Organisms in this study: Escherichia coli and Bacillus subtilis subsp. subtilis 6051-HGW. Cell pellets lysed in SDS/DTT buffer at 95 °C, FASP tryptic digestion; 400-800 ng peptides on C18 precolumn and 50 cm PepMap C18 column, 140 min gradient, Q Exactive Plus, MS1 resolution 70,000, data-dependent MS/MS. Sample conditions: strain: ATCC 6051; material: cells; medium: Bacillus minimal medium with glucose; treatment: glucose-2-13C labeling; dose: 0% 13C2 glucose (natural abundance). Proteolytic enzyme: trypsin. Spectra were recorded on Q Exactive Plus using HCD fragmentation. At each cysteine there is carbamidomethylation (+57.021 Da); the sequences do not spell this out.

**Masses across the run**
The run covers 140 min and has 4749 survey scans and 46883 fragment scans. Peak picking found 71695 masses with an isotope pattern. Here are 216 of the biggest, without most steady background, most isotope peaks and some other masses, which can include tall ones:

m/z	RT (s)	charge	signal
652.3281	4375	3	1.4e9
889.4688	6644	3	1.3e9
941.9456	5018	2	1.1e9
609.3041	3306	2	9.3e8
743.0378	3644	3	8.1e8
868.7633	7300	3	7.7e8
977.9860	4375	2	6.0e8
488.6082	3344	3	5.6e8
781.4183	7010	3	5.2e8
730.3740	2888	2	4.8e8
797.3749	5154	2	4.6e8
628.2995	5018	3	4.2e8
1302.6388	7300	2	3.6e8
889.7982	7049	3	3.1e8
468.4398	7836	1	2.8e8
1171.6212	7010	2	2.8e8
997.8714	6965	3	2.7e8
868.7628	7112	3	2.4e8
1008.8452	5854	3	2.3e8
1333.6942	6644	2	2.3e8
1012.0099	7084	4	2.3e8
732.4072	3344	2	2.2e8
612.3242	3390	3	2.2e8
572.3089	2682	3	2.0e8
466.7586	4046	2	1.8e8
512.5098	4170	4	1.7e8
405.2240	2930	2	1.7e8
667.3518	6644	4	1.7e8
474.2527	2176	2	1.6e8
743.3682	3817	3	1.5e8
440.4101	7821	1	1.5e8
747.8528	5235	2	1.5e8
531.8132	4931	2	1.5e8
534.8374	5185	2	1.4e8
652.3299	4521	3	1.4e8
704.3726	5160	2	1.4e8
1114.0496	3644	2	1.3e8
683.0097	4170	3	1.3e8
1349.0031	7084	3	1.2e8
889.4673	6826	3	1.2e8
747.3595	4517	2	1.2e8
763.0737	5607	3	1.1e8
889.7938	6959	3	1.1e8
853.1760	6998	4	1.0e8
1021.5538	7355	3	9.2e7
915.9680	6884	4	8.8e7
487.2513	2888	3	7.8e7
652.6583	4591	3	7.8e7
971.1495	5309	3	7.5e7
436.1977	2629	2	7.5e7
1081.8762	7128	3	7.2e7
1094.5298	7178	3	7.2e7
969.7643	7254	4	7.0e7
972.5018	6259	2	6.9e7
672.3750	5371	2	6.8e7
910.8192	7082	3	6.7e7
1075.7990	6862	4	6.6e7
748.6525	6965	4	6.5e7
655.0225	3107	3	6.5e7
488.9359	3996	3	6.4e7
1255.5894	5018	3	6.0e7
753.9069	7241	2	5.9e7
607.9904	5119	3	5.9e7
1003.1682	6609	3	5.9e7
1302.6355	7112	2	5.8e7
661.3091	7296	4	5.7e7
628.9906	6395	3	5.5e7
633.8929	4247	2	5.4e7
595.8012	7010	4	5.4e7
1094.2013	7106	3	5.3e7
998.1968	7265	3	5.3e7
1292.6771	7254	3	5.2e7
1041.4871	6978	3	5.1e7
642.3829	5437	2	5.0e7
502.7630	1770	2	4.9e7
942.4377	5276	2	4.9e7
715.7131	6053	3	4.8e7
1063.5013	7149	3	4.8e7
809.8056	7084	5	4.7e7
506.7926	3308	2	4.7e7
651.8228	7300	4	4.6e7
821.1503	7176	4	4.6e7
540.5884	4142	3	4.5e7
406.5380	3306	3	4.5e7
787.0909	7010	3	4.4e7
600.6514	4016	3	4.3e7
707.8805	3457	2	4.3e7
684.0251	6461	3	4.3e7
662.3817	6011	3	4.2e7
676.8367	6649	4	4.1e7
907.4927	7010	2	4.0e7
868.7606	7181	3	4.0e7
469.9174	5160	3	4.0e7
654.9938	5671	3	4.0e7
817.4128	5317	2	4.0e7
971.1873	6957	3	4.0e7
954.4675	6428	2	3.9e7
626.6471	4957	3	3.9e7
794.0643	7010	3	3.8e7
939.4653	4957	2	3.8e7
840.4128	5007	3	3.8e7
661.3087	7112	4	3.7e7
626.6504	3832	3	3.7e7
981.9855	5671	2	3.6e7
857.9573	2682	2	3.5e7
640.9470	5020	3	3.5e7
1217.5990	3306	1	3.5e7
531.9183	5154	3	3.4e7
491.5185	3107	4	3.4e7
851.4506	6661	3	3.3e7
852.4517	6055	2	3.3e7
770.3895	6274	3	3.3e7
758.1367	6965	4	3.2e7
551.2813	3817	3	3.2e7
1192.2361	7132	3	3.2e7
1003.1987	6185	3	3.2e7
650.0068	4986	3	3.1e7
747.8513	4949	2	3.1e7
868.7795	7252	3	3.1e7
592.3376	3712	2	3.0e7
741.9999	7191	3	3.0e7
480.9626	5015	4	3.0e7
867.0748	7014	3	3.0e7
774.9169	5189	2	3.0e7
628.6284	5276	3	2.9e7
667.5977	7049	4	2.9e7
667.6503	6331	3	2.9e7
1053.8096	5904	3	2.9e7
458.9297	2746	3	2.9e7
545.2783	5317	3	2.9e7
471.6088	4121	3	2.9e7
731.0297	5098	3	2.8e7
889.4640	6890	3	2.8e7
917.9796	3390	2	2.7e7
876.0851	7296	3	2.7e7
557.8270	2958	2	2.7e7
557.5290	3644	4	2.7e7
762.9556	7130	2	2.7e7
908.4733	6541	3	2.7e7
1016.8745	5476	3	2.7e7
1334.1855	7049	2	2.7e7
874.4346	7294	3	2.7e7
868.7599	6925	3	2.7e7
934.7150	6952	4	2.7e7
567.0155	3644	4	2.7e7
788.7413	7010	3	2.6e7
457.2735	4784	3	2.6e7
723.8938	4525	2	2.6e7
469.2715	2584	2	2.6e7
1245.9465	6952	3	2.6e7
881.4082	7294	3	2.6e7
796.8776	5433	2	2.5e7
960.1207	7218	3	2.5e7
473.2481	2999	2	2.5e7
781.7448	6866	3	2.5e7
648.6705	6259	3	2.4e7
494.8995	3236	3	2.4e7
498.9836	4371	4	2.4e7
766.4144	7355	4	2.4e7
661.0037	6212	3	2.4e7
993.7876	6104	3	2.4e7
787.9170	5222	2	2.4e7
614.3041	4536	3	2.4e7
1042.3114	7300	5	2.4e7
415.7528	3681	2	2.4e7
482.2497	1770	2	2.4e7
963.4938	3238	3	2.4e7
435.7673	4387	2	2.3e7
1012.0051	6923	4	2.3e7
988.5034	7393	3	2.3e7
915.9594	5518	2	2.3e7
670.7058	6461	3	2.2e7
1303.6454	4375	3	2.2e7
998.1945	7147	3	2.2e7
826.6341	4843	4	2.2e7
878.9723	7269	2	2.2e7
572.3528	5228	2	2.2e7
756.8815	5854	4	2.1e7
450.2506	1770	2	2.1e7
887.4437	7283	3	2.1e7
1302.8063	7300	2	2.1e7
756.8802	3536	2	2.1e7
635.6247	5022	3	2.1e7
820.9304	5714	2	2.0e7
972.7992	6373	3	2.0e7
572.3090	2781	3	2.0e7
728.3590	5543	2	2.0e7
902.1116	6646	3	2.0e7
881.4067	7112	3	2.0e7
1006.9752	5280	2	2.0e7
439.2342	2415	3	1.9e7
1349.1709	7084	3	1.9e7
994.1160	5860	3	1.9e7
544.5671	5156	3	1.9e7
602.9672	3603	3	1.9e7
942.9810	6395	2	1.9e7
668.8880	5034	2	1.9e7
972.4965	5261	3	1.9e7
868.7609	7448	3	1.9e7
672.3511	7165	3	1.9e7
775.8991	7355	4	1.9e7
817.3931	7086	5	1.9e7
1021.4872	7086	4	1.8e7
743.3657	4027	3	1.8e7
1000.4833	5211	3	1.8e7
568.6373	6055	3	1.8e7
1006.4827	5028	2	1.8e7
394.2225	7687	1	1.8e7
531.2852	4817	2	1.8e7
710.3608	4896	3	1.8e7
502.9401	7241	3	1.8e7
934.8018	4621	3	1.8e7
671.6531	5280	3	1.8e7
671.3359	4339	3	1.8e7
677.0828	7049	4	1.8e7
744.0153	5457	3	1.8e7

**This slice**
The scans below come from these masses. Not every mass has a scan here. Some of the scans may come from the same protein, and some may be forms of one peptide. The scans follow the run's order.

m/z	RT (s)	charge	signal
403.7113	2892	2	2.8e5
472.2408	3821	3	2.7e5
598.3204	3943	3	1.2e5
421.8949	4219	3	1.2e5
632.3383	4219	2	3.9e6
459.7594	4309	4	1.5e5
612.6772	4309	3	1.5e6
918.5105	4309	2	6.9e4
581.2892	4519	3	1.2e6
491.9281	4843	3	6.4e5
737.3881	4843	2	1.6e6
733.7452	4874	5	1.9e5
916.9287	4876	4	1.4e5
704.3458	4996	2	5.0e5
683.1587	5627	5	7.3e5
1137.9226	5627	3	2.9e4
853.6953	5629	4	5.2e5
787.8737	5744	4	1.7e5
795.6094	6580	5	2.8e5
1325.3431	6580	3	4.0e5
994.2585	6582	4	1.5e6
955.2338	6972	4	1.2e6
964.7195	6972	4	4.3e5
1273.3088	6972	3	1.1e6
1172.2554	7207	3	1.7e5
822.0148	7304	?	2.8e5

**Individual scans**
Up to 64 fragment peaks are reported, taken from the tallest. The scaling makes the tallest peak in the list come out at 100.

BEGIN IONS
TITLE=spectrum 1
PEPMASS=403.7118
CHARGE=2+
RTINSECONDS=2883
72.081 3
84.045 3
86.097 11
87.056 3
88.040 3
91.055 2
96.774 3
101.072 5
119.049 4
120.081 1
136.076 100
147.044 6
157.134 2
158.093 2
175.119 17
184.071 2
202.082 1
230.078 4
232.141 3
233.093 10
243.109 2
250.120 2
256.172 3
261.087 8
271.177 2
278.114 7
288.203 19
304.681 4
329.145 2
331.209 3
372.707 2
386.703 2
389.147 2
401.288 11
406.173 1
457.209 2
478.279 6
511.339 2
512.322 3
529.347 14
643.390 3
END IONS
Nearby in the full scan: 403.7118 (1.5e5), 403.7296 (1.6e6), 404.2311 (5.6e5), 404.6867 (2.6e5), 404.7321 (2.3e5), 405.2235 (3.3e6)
Candidate sequences:
1) NDVFVGR (almost certain, 98%)
From: Aspartate-semialdehyde dehydrogenase (asd, Q04797)
Matched peaks:
mz,ion
72.081,V immonium
87.056,a(1)
88.040,D immonium
120.081,F immonium
158.093,y(1)-NH3
175.119,y(1)
202.082,a(2)
230.078,b(2)
232.141,y(2)
329.145,b(3)
331.209,y(3)
478.279,y(4)

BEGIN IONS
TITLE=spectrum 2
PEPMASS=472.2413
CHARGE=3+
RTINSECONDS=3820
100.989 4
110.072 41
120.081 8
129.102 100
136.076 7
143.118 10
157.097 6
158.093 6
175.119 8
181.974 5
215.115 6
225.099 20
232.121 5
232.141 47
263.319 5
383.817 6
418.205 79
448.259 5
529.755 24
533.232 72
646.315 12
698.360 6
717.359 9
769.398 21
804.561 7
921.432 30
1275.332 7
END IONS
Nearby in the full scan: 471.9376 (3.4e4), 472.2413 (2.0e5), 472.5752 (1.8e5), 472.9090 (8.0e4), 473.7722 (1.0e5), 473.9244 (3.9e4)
Candidate sequences:
1) GVLSHGFALDGEGR (almost certain, 99%)
From: Isoleucine--tRNA ligase (ileS, Q45477)
Matched peaks:
mz,ion
110.072,H immonium
120.081,F immonium
129.102,a(2)
157.097,b(2)
158.093,y(1)-NH3
175.119,y(1)
215.115,y(2)-NH3
225.099,internal SH
232.141,y(2)
418.205,y(4)
529.755,y(10)^2+
533.232,y(5)
646.315,y(6)
698.360,b(7)
717.359,y(7)
769.398,b(8)
921.432,y(9)

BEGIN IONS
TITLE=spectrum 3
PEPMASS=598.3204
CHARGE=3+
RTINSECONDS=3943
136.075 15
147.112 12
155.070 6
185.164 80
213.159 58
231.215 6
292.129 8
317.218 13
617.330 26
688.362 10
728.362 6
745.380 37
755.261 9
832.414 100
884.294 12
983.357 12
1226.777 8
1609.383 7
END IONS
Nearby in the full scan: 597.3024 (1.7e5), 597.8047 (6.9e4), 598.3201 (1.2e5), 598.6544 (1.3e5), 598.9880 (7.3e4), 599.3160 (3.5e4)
Candidate sequences:
1) VIVSTYQAVSGAGNEAVK (highly likely, 90%)
From: Aspartate-semialdehyde dehydrogenase (asd, Q04797)
Matched peaks:
mz,ion
136.075,Y immonium
147.112,y(1)
185.164,a(2)
213.159,b(2)
292.129,internal YQ
317.218,y(3)
617.330,y(6)
688.362,y(7)
728.362,y(8)-NH3
745.380,y(8)
832.414,y(9)

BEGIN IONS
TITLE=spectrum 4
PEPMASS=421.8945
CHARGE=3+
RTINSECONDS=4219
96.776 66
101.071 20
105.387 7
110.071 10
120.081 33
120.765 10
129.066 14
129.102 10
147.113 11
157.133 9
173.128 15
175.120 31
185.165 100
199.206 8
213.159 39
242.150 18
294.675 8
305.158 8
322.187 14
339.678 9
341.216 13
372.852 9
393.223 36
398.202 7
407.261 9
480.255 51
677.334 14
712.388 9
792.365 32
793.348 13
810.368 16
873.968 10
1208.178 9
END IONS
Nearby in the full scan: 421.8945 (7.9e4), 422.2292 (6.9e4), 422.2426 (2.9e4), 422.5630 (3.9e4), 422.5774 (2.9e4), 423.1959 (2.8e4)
Candidate sequences:
1) GAIVIDNTSAFR (almost certain, 99%)
From: Aspartate-semialdehyde dehydrogenase (asd, Q04797)
Matched peaks:
mz,ion
101.071,a(2)
120.081,F immonium
129.066,b(2)
175.120,y(1)
185.165,internal IV-CO
213.159,internal IV
242.150,b(3)
305.158,y(2)-NH3
322.187,y(2)
341.216,b(4)
393.223,y(3)
480.255,y(4)
677.334,y(6)-H2O
792.365,y(7)-H2O
793.348,y(7)-NH3
810.368,y(7)

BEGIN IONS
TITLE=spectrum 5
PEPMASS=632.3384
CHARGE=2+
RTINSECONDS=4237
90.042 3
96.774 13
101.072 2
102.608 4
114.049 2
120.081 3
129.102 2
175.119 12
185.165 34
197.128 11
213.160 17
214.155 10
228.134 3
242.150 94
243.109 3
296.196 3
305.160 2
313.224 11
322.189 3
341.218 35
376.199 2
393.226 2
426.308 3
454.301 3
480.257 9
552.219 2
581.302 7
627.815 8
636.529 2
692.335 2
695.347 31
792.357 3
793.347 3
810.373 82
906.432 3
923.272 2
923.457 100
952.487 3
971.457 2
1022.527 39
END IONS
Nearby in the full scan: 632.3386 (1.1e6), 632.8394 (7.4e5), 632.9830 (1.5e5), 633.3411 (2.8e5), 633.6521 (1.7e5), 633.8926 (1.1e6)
Same neutral mass as scan 4, at another charge and at about the same time. Shared peaks include that scan's b(3), b(4), y(1), y(2), y(3), y(4) and y(7).
Candidate sequences:
1) GAIVIDNTSAFR (almost certain, 99%)
From: Aspartate-semialdehyde dehydrogenase (asd, Q04797)
Matched peaks:
mz,ion
101.072,a(2)
120.081,F immonium
175.119,y(1)
185.165,internal IV-CO
213.160,internal IV
214.155,a(3)
242.150,b(3)
305.160,y(2)-NH3
313.224,a(4)
322.189,y(2)
341.218,b(4)
376.199,y(3)-NH3
393.226,y(3)
426.308,a(5)
454.301,b(5)
480.257,y(4)
581.302,y(5)
695.347,y(6)
792.357,y(7)-H2O
793.347,y(7)-NH3
810.373,y(7)
906.432,y(8)-NH3
923.457,y(8)
1022.527,y(9)

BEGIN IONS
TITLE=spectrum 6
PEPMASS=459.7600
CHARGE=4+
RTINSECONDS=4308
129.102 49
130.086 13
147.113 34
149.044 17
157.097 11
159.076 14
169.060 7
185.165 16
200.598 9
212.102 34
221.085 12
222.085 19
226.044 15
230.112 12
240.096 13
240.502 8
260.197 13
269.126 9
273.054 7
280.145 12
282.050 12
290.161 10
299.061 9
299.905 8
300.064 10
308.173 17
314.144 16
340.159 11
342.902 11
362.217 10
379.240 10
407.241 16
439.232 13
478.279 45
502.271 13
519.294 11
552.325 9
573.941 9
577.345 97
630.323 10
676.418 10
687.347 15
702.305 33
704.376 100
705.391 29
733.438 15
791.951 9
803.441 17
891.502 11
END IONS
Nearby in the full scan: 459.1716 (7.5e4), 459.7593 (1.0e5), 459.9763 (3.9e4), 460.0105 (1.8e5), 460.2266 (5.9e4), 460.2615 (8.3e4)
Candidate sequences:
1) GLHVAVVGATGAVGQQMLK (almost certain, 99%)
From: Aspartate-semialdehyde dehydrogenase (asd, Q04797)
Matched peaks:
mz,ion
129.102,y(1)-H2O
130.086,y(1)-NH3
147.113,y(1)
157.097,internal VG
159.076,internal TG
212.102,internal GAT-H2O
230.112,internal GAT
260.197,y(2)
290.161,b(3)-H2O
308.173,b(3)
314.144,internal GQQ
407.241,b(4)
478.279,b(5)
502.271,y(4)-NH3
519.294,y(4)
577.345,b(6)
630.323,y(5)-NH3
676.418,b(7)
687.347,y(6)-NH3
704.376,y(6)
733.438,b(8)
803.441,y(7)

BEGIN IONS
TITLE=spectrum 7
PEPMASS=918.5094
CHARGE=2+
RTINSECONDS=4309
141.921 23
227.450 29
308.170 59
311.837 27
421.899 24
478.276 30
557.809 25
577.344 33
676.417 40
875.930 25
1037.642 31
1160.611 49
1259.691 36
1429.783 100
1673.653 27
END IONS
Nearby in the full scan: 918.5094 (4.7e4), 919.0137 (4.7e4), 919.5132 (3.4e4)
Same neutral mass as scan 6, in a different charge state and at about the same time. The peaks in common include scan 6's b(3), b(5), b(6) and b(7).
Candidate sequences:
1) GLHVAVVGATGAVGQQMLK (highly likely, 90%)
From: Aspartate-semialdehyde dehydrogenase (asd, Q04797)
Matched peaks:
mz,ion
308.170,b(3)
478.276,b(5)
577.344,b(6)
676.417,b(7)
1160.611,y(12)
1259.691,y(13)
1429.783,y(15)

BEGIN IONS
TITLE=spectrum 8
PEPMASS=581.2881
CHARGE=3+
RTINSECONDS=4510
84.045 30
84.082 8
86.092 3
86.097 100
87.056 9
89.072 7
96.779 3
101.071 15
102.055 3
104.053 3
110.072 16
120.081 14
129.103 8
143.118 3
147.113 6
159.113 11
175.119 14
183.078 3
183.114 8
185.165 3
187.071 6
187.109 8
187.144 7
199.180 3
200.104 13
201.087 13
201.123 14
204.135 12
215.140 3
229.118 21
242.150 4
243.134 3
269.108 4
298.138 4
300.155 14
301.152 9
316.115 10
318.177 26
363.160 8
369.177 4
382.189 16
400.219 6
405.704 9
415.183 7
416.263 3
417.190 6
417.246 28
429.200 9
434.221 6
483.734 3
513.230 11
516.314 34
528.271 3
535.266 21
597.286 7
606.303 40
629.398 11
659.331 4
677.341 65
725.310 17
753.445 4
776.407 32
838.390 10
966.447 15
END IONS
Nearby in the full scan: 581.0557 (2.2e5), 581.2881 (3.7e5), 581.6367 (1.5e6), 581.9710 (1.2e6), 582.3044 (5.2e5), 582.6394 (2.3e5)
Candidate sequences:
1) IMHMPDLQVAATCVR (almost certain, 99%)
From: Aspartate-semialdehyde dehydrogenase (asd, Q04797)
Matched peaks:
mz,ion
84.045,Q-NH3 immonium
86.097,L/I immonium
101.071,Q immonium
104.053,M immonium
110.072,H immonium
175.119,y(1)
242.150,internal LQ
269.108,internal MH
363.160,b(6)^2+
382.189,b(3)
417.190,y(3)-NH3
434.221,y(3)
483.734,b(8)^2+
513.230,b(4)
535.266,y(4)
606.303,y(5)
659.331,y(6)-H2O
677.341,y(6)
725.310,b(6)
776.407,y(7)
838.390,b(7)
966.447,b(8)
Likely also present: LDAEVSVDGNNLVVNGK (3+), giving y(1) 147.113, y(2) 204.135, b(2) 229.118, b(3) 300.155, y(3) 318.177, y(4) 417.246, b(4) 429.200, y(5) 516.314, y(6) 629.398

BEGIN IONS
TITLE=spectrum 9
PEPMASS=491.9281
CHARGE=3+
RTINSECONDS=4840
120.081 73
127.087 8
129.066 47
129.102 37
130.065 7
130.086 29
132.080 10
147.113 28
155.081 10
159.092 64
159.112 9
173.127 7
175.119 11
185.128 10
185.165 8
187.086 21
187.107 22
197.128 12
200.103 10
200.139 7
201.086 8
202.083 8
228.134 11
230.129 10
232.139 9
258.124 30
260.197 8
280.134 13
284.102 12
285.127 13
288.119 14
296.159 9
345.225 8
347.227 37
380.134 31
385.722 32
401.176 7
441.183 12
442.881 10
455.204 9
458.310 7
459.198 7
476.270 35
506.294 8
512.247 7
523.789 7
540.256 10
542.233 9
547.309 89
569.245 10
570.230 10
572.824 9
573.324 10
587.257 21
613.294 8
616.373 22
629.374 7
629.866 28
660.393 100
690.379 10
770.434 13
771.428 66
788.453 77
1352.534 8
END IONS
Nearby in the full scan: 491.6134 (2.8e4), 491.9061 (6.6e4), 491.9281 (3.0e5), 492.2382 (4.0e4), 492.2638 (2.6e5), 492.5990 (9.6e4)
Candidate sequences:
1) GAAWNSVQIAESLK (almost certain, 99%)
From: Aspartate-semialdehyde dehydrogenase (asd, Q04797)
Matched peaks:
mz,ion
129.066,b(2)
129.102,y(1)-H2O
130.086,y(1)-NH3
147.113,y(1)
159.092,W immonium
159.112,internal SV-CO
185.128,internal IA
187.107,internal SV
200.103,b(3)
200.139,internal VQ-CO
201.086,internal AE
202.083,internal NS
228.134,internal VQ
230.129,y(4)-NH3^2+
258.124,internal AW
260.197,y(2)
288.119,internal AES
347.227,y(3)
385.722,y(7)-H2O^2+
459.198,internal AWNS
476.270,y(4)
547.309,y(5)
569.245,b(6)-H2O
570.230,b(6)-NH3
587.257,b(6)
660.393,y(6)
770.434,y(7)-H2O
771.428,y(7)-NH3
788.453,y(7)

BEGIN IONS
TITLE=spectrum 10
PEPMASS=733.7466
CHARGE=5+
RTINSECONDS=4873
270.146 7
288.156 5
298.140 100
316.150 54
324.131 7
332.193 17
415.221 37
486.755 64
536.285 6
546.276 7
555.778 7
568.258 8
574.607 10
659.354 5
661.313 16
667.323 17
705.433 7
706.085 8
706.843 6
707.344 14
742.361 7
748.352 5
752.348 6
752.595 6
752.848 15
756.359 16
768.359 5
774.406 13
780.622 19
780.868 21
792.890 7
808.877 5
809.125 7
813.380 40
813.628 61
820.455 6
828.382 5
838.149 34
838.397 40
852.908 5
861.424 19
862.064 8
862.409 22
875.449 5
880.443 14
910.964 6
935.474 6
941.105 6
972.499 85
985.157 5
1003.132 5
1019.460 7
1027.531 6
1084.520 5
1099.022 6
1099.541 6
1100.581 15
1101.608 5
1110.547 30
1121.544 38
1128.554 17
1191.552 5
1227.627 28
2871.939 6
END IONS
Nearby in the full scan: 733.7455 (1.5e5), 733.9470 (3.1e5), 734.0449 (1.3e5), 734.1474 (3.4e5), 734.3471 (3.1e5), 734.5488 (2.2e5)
Candidate sequences:
1) DSLVMLGEHVTTDAGTGCVHTAPGHGEDDFIIGQK (almost certain, 99%)
From: Isoleucine--tRNA ligase (ileS, Q45477)
Matched peaks:
mz,ion
270.146,internal TAP
288.156,a(3)
298.140,b(3)-H2O
316.150,b(3)
324.131,internal GEH
332.193,y(3)
415.221,b(4)
574.607,y(16)^3+
659.354,b(6)
705.433,y(6)
706.843,y(13)^2+
742.361,y(14)^2+
756.359,y(22)^3+
792.890,y(15)^2+
820.455,y(7)
828.382,y(24)^3+
852.908,y(16)-NH3^2+
861.424,y(16)^2+
862.064,y(25)^3+
910.964,y(17)^2+
935.474,y(8)
1019.460,y(19)^2+
1121.544,y(10)
1191.552,y(23)^2+
Likely also present: KGSTITYEFTVPTLDGSPSAK (3+), giving y(7) 661.313, y(9) 875.449, b(8) 880.443, y(10) 972.499, b(10) 1128.554, b(11) 1227.627

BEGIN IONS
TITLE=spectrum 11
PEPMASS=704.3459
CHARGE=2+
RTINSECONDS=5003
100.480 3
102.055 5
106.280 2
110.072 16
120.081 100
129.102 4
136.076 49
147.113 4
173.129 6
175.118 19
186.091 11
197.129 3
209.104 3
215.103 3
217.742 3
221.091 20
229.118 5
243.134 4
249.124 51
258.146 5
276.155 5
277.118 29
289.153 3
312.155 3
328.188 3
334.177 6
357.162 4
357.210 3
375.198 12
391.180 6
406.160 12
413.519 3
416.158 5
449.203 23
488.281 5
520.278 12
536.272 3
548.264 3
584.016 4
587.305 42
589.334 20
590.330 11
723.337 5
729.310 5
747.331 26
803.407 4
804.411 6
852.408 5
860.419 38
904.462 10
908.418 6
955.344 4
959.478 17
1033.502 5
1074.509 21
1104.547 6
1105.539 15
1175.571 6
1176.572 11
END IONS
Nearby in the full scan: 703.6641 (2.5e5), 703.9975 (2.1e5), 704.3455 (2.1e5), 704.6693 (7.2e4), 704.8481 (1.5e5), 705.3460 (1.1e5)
Candidate sequences:
1) YGLDVLCPVDEK (almost certain, 99%)
From: Isoleucine--tRNA ligase (ileS, Q45477)
Matched peaks:
mz,ion
102.055,E immonium
129.102,y(1)-H2O
136.076,Y immonium
147.113,y(1)
221.091,b(2)
258.146,y(2)-H2O
276.155,y(2)
312.155,internal PVD
328.188,internal LDV
334.177,b(3)
391.180,y(3)
449.203,b(4)
520.278,a(5)
548.264,b(5)
587.305,y(5)
729.310,y(6)-H2O
747.331,y(6)
860.419,y(7)
959.478,y(8)
1074.509,y(9)

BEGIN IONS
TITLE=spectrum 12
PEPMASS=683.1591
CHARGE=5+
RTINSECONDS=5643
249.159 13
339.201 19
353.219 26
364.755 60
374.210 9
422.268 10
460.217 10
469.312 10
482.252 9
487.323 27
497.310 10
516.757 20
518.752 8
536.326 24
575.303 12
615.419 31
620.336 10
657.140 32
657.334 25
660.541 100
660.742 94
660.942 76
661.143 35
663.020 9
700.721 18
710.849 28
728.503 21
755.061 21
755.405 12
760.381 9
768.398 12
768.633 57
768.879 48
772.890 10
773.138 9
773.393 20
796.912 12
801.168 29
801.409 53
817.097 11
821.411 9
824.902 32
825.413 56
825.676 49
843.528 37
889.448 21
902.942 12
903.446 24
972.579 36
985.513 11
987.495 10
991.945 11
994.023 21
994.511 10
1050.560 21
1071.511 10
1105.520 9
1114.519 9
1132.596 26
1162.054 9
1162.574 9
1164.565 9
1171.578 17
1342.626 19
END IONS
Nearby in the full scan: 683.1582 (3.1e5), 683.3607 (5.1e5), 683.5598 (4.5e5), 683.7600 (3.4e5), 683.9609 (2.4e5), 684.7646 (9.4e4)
Candidate sequences:
1) LPIQTGHSESVYIEIDRDDATVEDIKNLLK (highly likely, 90%)
From: Aspartate-semialdehyde dehydrogenase (asd, Q04797)
Matched peaks:
mz,ion
339.201,internal PIQ
364.755,y(6)^2+
374.210,b(7)^2+
422.268,y(7)^2+
469.312,y(4)-H2O
482.252,b(9)^2+
487.323,y(4)
516.757,b(10)-H2O^2+
536.326,y(9)^2+
575.303,b(11)^2+
615.419,y(5)
660.541,y(29)^5+
660.742,y(29)^5+ iso1
660.942,y(29)^5+ iso2
661.143,y(29)^5+ iso3
663.020,y(17)^3+
700.721,y(18)^3+
728.503,y(6)
755.061,y(19)^3+
768.879,b(14)-H2O^2+
817.097,y(21)^3+
843.528,y(7)
972.579,y(8)
985.513,y(17)-NH3^2+
987.495,y(26)^3+
994.023,y(17)^2+
1050.560,y(18)^2+
1162.054,b(21)-H2O^2+
1162.574,b(21)-NH3^2+
1342.626,b(24)^2+

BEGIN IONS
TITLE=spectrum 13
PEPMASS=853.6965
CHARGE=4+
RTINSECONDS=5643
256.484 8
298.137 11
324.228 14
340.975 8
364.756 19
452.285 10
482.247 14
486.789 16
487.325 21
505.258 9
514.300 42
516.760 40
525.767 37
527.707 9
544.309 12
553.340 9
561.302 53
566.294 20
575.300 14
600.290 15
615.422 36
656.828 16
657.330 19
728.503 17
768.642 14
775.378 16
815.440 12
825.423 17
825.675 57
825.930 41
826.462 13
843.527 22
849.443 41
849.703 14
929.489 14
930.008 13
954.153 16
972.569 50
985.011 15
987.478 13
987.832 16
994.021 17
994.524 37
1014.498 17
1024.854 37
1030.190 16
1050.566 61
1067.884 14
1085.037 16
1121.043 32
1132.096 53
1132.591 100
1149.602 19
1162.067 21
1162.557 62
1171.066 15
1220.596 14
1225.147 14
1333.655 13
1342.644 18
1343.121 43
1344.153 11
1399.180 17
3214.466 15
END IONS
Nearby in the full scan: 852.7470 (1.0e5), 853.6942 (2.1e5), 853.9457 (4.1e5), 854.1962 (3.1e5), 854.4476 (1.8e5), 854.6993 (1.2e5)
The same neutral mass as scan 12, in a different charge state and at about the same time. Shared peaks include that scan's y(4), y(5), y(6), y(6)^2+, y(7), y(8), y(17)^2+ and y(18)^2+.
Candidate sequences:
1) LPIQTGHSESVYIEIDRDDATVEDIKNLLK (almost certain, 99%)
From: Aspartate-semialdehyde dehydrogenase (asd, Q04797)
Matched peaks:
mz,ion
324.228,b(3)
364.756,y(6)^2+
452.285,b(4)
482.247,b(9)^2+
486.789,y(8)^2+
487.325,y(4)
516.760,b(10)-H2O^2+
525.767,b(10)^2+
553.340,b(5)
566.294,b(11)-H2O^2+
575.300,b(11)^2+
615.422,y(5)
656.828,b(12)^2+
657.330,b(12)^2+ iso1
728.503,y(6)
815.440,y(14)^2+
825.423,b(15)-H2O^2+
825.930,b(15)-NH3^2+
843.527,y(7)
849.443,parent-NH3^4+
929.489,y(16)^2+
972.569,y(8)
985.011,y(17)-H2O^2+
994.021,y(17)^2+
994.524,y(17)^2+ iso1
1030.190,y(27)^3+
1050.566,y(18)^2+
1067.884,y(28)^3+
1085.037,b(19)^2+
1132.096,y(19)^2+
1132.591,y(19)^2+ iso1
1149.602,b(11)
1162.067,b(21)-H2O^2+
1162.557,b(21)-NH3^2+
1171.066,b(21)^2+
1220.596,b(22)^2+
1225.147,y(21)^2+
1333.655,b(24)-H2O^2+
1342.644,b(24)^2+
1399.180,b(25)^2+

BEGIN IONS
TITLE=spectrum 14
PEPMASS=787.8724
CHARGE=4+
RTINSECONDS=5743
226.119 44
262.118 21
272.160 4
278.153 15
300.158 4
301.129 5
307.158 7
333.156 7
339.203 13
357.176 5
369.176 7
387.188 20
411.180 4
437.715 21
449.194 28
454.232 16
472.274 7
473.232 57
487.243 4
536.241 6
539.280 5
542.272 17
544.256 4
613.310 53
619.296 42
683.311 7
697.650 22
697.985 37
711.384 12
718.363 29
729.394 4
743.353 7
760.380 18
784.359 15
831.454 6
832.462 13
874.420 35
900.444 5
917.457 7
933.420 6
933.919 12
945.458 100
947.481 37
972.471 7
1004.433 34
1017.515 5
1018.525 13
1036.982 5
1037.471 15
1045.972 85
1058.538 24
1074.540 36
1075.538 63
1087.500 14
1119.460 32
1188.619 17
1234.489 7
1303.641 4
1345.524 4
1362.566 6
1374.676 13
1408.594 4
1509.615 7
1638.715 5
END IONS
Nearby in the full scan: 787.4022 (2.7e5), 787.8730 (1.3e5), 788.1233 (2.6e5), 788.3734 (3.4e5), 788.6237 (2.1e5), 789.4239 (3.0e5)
Candidate sequences:
1) HYQIAFNAIPQIDKFQDN[Deamidated]GYTFEEMK (almost certain, 99%)
From: Aspartate-semialdehyde dehydrogenase (asd, Q04797)
Matched peaks:
mz,ion
226.119,internal PQ
262.118,internal FN
278.153,y(2)
301.129,b(2)
307.158,b(5)^2+
333.156,y(5)-H2O^2+
339.203,internal IPQ
357.176,internal QID
411.180,b(3)-H2O
437.715,b(7)^2+
454.232,internal PQID
473.232,b(8)^2+
536.241,y(4)
542.272,b(4)
613.310,b(5)
683.311,y(5)
697.650,y(17)^3+
697.985,y(17)^3+ iso1
729.394,internal PQIDKF
743.353,b(6)-NH3
760.380,b(6)
784.359,y(6)
874.420,b(7)
917.457,a(8)
933.420,y(15)^2+
933.919,y(15)^2+ iso1
945.458,b(8)
1004.433,y(8)
1036.982,y(17)-H2O^2+
1037.471,y(17)-NH3^2+
1045.972,y(17)^2+
1058.538,b(9)
1119.460,y(9)
1234.489,y(10)
1345.524,y(11)-NH3
1362.566,y(11)
1509.615,y(12)

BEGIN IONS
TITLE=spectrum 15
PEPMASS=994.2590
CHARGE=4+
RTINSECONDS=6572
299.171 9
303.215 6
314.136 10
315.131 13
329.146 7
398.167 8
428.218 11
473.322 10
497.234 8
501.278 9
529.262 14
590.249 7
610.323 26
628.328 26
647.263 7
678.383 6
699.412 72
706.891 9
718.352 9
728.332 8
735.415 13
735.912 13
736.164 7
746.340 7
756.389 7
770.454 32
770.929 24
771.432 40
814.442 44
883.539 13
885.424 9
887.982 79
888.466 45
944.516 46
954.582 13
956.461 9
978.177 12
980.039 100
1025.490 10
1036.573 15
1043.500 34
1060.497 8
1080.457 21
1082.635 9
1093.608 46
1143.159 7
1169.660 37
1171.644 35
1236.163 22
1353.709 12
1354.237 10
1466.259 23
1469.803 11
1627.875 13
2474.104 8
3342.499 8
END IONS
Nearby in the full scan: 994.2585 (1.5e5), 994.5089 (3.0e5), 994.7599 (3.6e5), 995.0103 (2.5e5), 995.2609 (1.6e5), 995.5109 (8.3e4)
Candidate sequences:
1) GQELTVQEASPESFEGVNIALFSAGGSVSQALAPEAVKR (almost certain, 99%)
From: Aspartate-semialdehyde dehydrogenase (asd, Q04797)
Matched peaks:
mz,ion
299.171,internal NIA
303.215,y(2)
314.136,internal SPE
315.131,b(3)
329.146,internal QEA
428.218,b(4)
473.322,y(4)
529.262,b(5)
590.249,internal PESFE
610.323,b(6)-H2O
628.328,b(6)
647.263,internal PESFEG
678.383,y(13)^2+
699.412,y(6)
706.891,y(14)^2+
735.415,y(15)^2+
735.912,y(15)^2+ iso1
756.389,b(7)
770.454,y(7)
770.929,y(16)^2+
771.432,y(16)^2+ iso1
814.442,y(17)^2+
883.539,y(8)
885.424,b(8)
887.982,y(18)^2+
944.516,y(19)^2+
954.582,y(9)
956.461,b(9)
980.039,y(20)^2+
1025.490,b(10)-H2O
1036.573,y(21)^2+
1043.500,b(10)
1082.635,y(10)
1093.608,y(22)^2+
1169.660,y(11)
1171.644,y(24)^2+
1236.163,y(25)^2+
1466.259,y(29)^2+
1469.803,y(15)
1627.875,y(17)

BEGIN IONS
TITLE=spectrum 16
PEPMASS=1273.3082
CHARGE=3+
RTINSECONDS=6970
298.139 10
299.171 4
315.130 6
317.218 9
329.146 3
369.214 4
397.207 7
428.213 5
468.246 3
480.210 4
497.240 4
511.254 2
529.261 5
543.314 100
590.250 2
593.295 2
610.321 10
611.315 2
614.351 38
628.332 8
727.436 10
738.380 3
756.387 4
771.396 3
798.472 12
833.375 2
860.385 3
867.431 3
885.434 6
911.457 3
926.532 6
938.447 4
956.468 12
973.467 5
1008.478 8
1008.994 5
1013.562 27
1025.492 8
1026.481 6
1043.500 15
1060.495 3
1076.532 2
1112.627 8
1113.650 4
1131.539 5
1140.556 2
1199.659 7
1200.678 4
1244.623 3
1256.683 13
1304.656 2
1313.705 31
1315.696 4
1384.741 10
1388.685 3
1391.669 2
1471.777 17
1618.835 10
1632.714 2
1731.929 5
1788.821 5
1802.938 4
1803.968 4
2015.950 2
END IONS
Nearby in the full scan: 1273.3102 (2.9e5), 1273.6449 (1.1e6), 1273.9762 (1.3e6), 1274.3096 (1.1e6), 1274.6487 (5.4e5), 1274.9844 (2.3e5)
Relative to scan 15, this peptide measures about 156.10 Da lighter. The peaks in common include scan 15's b(3), b(4), b(5), b(6), b(7), b(8), b(9) and b(10). Shifted by that mass: scan 15's y(4) to 317.218 (y(3) here), y(6) to 543.314 (y(5) here), y(7) to 614.351 (y(6) here), y(8) to 727.436 (y(7) here), y(9) to 798.472 (y(8) here).
Candidate sequences:
1) GQELTVQEASPESFEGVNIALFSAGGSVSQALAPEAVK (almost certain, 99%)
From: Aspartate-semialdehyde dehydrogenase (asd, Q04797)
Matched peaks:
mz,ion
298.139,internal APE
299.171,internal NIA
315.130,b(3)
317.218,y(3)
329.146,internal QEA
397.207,internal PEAV
428.213,b(4)
511.254,b(5)-H2O
529.261,b(5)
543.314,y(5)
610.321,b(6)-H2O
614.351,y(6)
628.332,b(6)
727.436,y(7)
738.380,b(7)-H2O
756.387,b(7)
798.472,y(8)
885.434,b(8)
926.532,y(9)
938.447,b(9)-H2O
956.468,b(9)
1013.562,y(10)
1025.492,b(10)-H2O
1026.481,b(10)-NH3
1043.500,b(10)
1112.627,y(11)
1140.556,b(11)
1199.659,y(12)
1256.683,y(13)
1313.705,y(14)
1384.741,y(15)
1471.777,y(16)
1618.835,y(17)
1731.929,y(18)
1788.821,b(17)
2015.950,b(19)

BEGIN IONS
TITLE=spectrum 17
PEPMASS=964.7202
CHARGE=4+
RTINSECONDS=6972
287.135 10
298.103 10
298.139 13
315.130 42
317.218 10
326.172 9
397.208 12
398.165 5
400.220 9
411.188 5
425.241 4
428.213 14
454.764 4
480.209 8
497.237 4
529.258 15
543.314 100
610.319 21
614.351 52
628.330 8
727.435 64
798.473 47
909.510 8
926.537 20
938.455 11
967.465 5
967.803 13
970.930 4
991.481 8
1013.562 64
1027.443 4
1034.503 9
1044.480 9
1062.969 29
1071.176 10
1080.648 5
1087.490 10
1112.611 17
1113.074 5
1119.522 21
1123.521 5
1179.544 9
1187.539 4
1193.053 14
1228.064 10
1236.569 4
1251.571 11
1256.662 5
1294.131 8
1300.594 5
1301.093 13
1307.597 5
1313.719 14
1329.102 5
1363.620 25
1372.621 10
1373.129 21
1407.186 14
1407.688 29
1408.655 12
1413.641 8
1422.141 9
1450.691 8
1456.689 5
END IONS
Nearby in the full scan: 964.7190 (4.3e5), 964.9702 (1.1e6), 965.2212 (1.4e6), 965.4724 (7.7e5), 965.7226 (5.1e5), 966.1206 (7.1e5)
Candidate sequences:
1) GQELTVQEASPESFEGVNIALFSAGGSVSQALAPEAVK with a calcium ion in place of two protons (+37.947 Da) (unlocalised) (about even, 40%)
From: Aspartate-semialdehyde dehydrogenase (asd, Q04797), if the peptide is right
Matched peaks:
mz,ion
287.135,a(3)
298.103,b(3)-NH3
298.139,internal APE
315.130,b(3)
317.218,y(3)
397.208,internal PEAV
400.220,a(4)
411.188,b(4)-NH3
428.213,b(4)
454.764,y(9)-H2O^2+
529.258,b(5)
543.314,y(5)
610.319,b(6)-H2O
614.351,y(6)
628.330,b(6)
727.435,y(7)
798.473,y(8)
909.510,y(9)-NH3
926.537,y(9)
938.455,b(9)-H2O
1013.562,y(10)
1123.521,b(11)-NH3
1294.131,y(26)^2+
1407.186,y(28)^2+
1407.688,y(28)^2+ iso1
1450.691,y(29)^2+

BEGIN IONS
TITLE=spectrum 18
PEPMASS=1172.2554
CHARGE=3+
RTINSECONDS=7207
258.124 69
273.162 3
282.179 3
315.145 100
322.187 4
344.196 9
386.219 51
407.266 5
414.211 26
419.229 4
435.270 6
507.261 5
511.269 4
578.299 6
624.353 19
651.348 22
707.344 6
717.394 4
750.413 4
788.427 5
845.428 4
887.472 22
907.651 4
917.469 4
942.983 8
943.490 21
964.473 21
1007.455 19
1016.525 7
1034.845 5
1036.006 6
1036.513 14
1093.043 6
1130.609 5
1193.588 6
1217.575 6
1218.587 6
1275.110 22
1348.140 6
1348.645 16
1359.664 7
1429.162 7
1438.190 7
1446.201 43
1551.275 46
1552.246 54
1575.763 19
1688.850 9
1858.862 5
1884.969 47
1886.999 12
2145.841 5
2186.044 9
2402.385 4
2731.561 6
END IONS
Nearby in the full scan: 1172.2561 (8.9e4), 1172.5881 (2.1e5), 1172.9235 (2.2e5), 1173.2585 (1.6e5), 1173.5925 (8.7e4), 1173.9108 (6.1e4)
Candidate sequences:
1) AWGVPIPVFYAENGEPVITDETIEHVSELFR (almost certain, 99%)
From: Isoleucine--tRNA ligase (ileS, Q45477)
Matched peaks:
mz,ion
258.124,b(2)
315.145,b(3)
322.187,y(2)
344.196,internal PVF
386.219,a(4)
407.266,internal VPIP
414.211,b(4)
435.270,y(3)
507.261,internal PVFY
511.269,b(5)
578.299,internal PVFYA
624.353,b(6)
651.348,y(5)
707.344,internal PVFYAE
717.394,internal PIPVFY
750.413,y(6)
887.472,y(7)
942.983,y(16)^2+
1016.525,y(8)
1036.006,y(18)^2+
1093.043,y(19)^2+
1130.609,b(10)
1348.140,y(23)^2+
1348.645,y(23)^2+ iso1
1359.664,y(11)
1446.201,y(25)^2+
1551.275,y(27)^2+
1575.763,y(13)
1688.850,y(14)
1884.969,y(16)

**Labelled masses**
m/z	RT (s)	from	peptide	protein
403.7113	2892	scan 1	NDVFVGR	asd
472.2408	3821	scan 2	GVLSHGFALDGEGR	ileS
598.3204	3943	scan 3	VIVSTYQAVSGAGNEAVK	asd
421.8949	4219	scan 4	GAIVIDNTSAFR	asd
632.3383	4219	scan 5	GAIVIDNTSAFR	asd
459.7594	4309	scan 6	GLHVAVVGATGAVGQQMLK	asd
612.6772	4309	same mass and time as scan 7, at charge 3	GLHVAVVGATGAVGQQMLK	asd
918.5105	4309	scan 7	GLHVAVVGATGAVGQQMLK	asd
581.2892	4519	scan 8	IMHMPDLQVAATCVR	asd
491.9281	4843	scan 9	GAAWNSVQIAESLK	asd
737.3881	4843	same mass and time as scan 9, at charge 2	GAAWNSVQIAESLK	asd
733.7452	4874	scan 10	DSLVMLGEHVTTDAGTGCVHTAPGHGEDDFIIGQK	ileS
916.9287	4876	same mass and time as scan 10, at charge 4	DSLVMLGEHVTTDAGTGCVHTAPGHGEDDFIIGQK	ileS
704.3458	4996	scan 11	YGLDVLCPVDEK	ileS
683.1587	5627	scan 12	LPIQTGHSESVYIEIDRDDATVEDIKNLLK	asd
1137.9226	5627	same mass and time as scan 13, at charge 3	LPIQTGHSESVYIEIDRDDATVEDIKNLLK	asd
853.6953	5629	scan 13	LPIQTGHSESVYIEIDRDDATVEDIKNLLK	asd
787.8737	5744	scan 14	HYQIAFNAIPQIDKFQDN[Deamidated]GYTFEEMK	asd
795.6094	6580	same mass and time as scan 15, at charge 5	GQELTVQEASPESFEGVNIALFSAGGSVSQALAPEAVKR	asd
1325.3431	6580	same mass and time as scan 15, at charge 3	GQELTVQEASPESFEGVNIALFSAGGSVSQALAPEAVKR	asd
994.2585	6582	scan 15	GQELTVQEASPESFEGVNIALFSAGGSVSQALAPEAVKR	asd
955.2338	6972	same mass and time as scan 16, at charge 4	GQELTVQEASPESFEGVNIALFSAGGSVSQALAPEAVK	asd
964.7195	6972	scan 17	GQELTVQEASPESFEGVNIALFSAGGSVSQALAPEAVK with a calcium ion in place of two protons (+37.947 Da); the site is not settled (only a guess)	asd, if the peptide is right
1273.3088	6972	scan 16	GQELTVQEASPESFEGVNIALFSAGGSVSQALAPEAVK	asd
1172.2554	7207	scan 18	AWGVPIPVFYAENGEPVITDETIEHVSELFR	ileS
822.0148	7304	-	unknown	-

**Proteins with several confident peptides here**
- Scans 1, 3, 4, 5, 6, 7, 8, 9, 12, 13, 14, 15 and 16: 10 peptides of Aspartate-semialdehyde dehydrogenase (asd, Q04797). These scans cover residues 4-22, 51-101, 151-168, 196-221, 229-273, 299-305 and 328-341 of its 346 residues. Scan 17 may belong here too.
- Scans 2, 10, 11 and 18: 4 peptides of Isoleucine--tRNA ligase (ileS, Q45477). These scans cover residues 305-351, 457-487 and 580-593 of its 921 residues.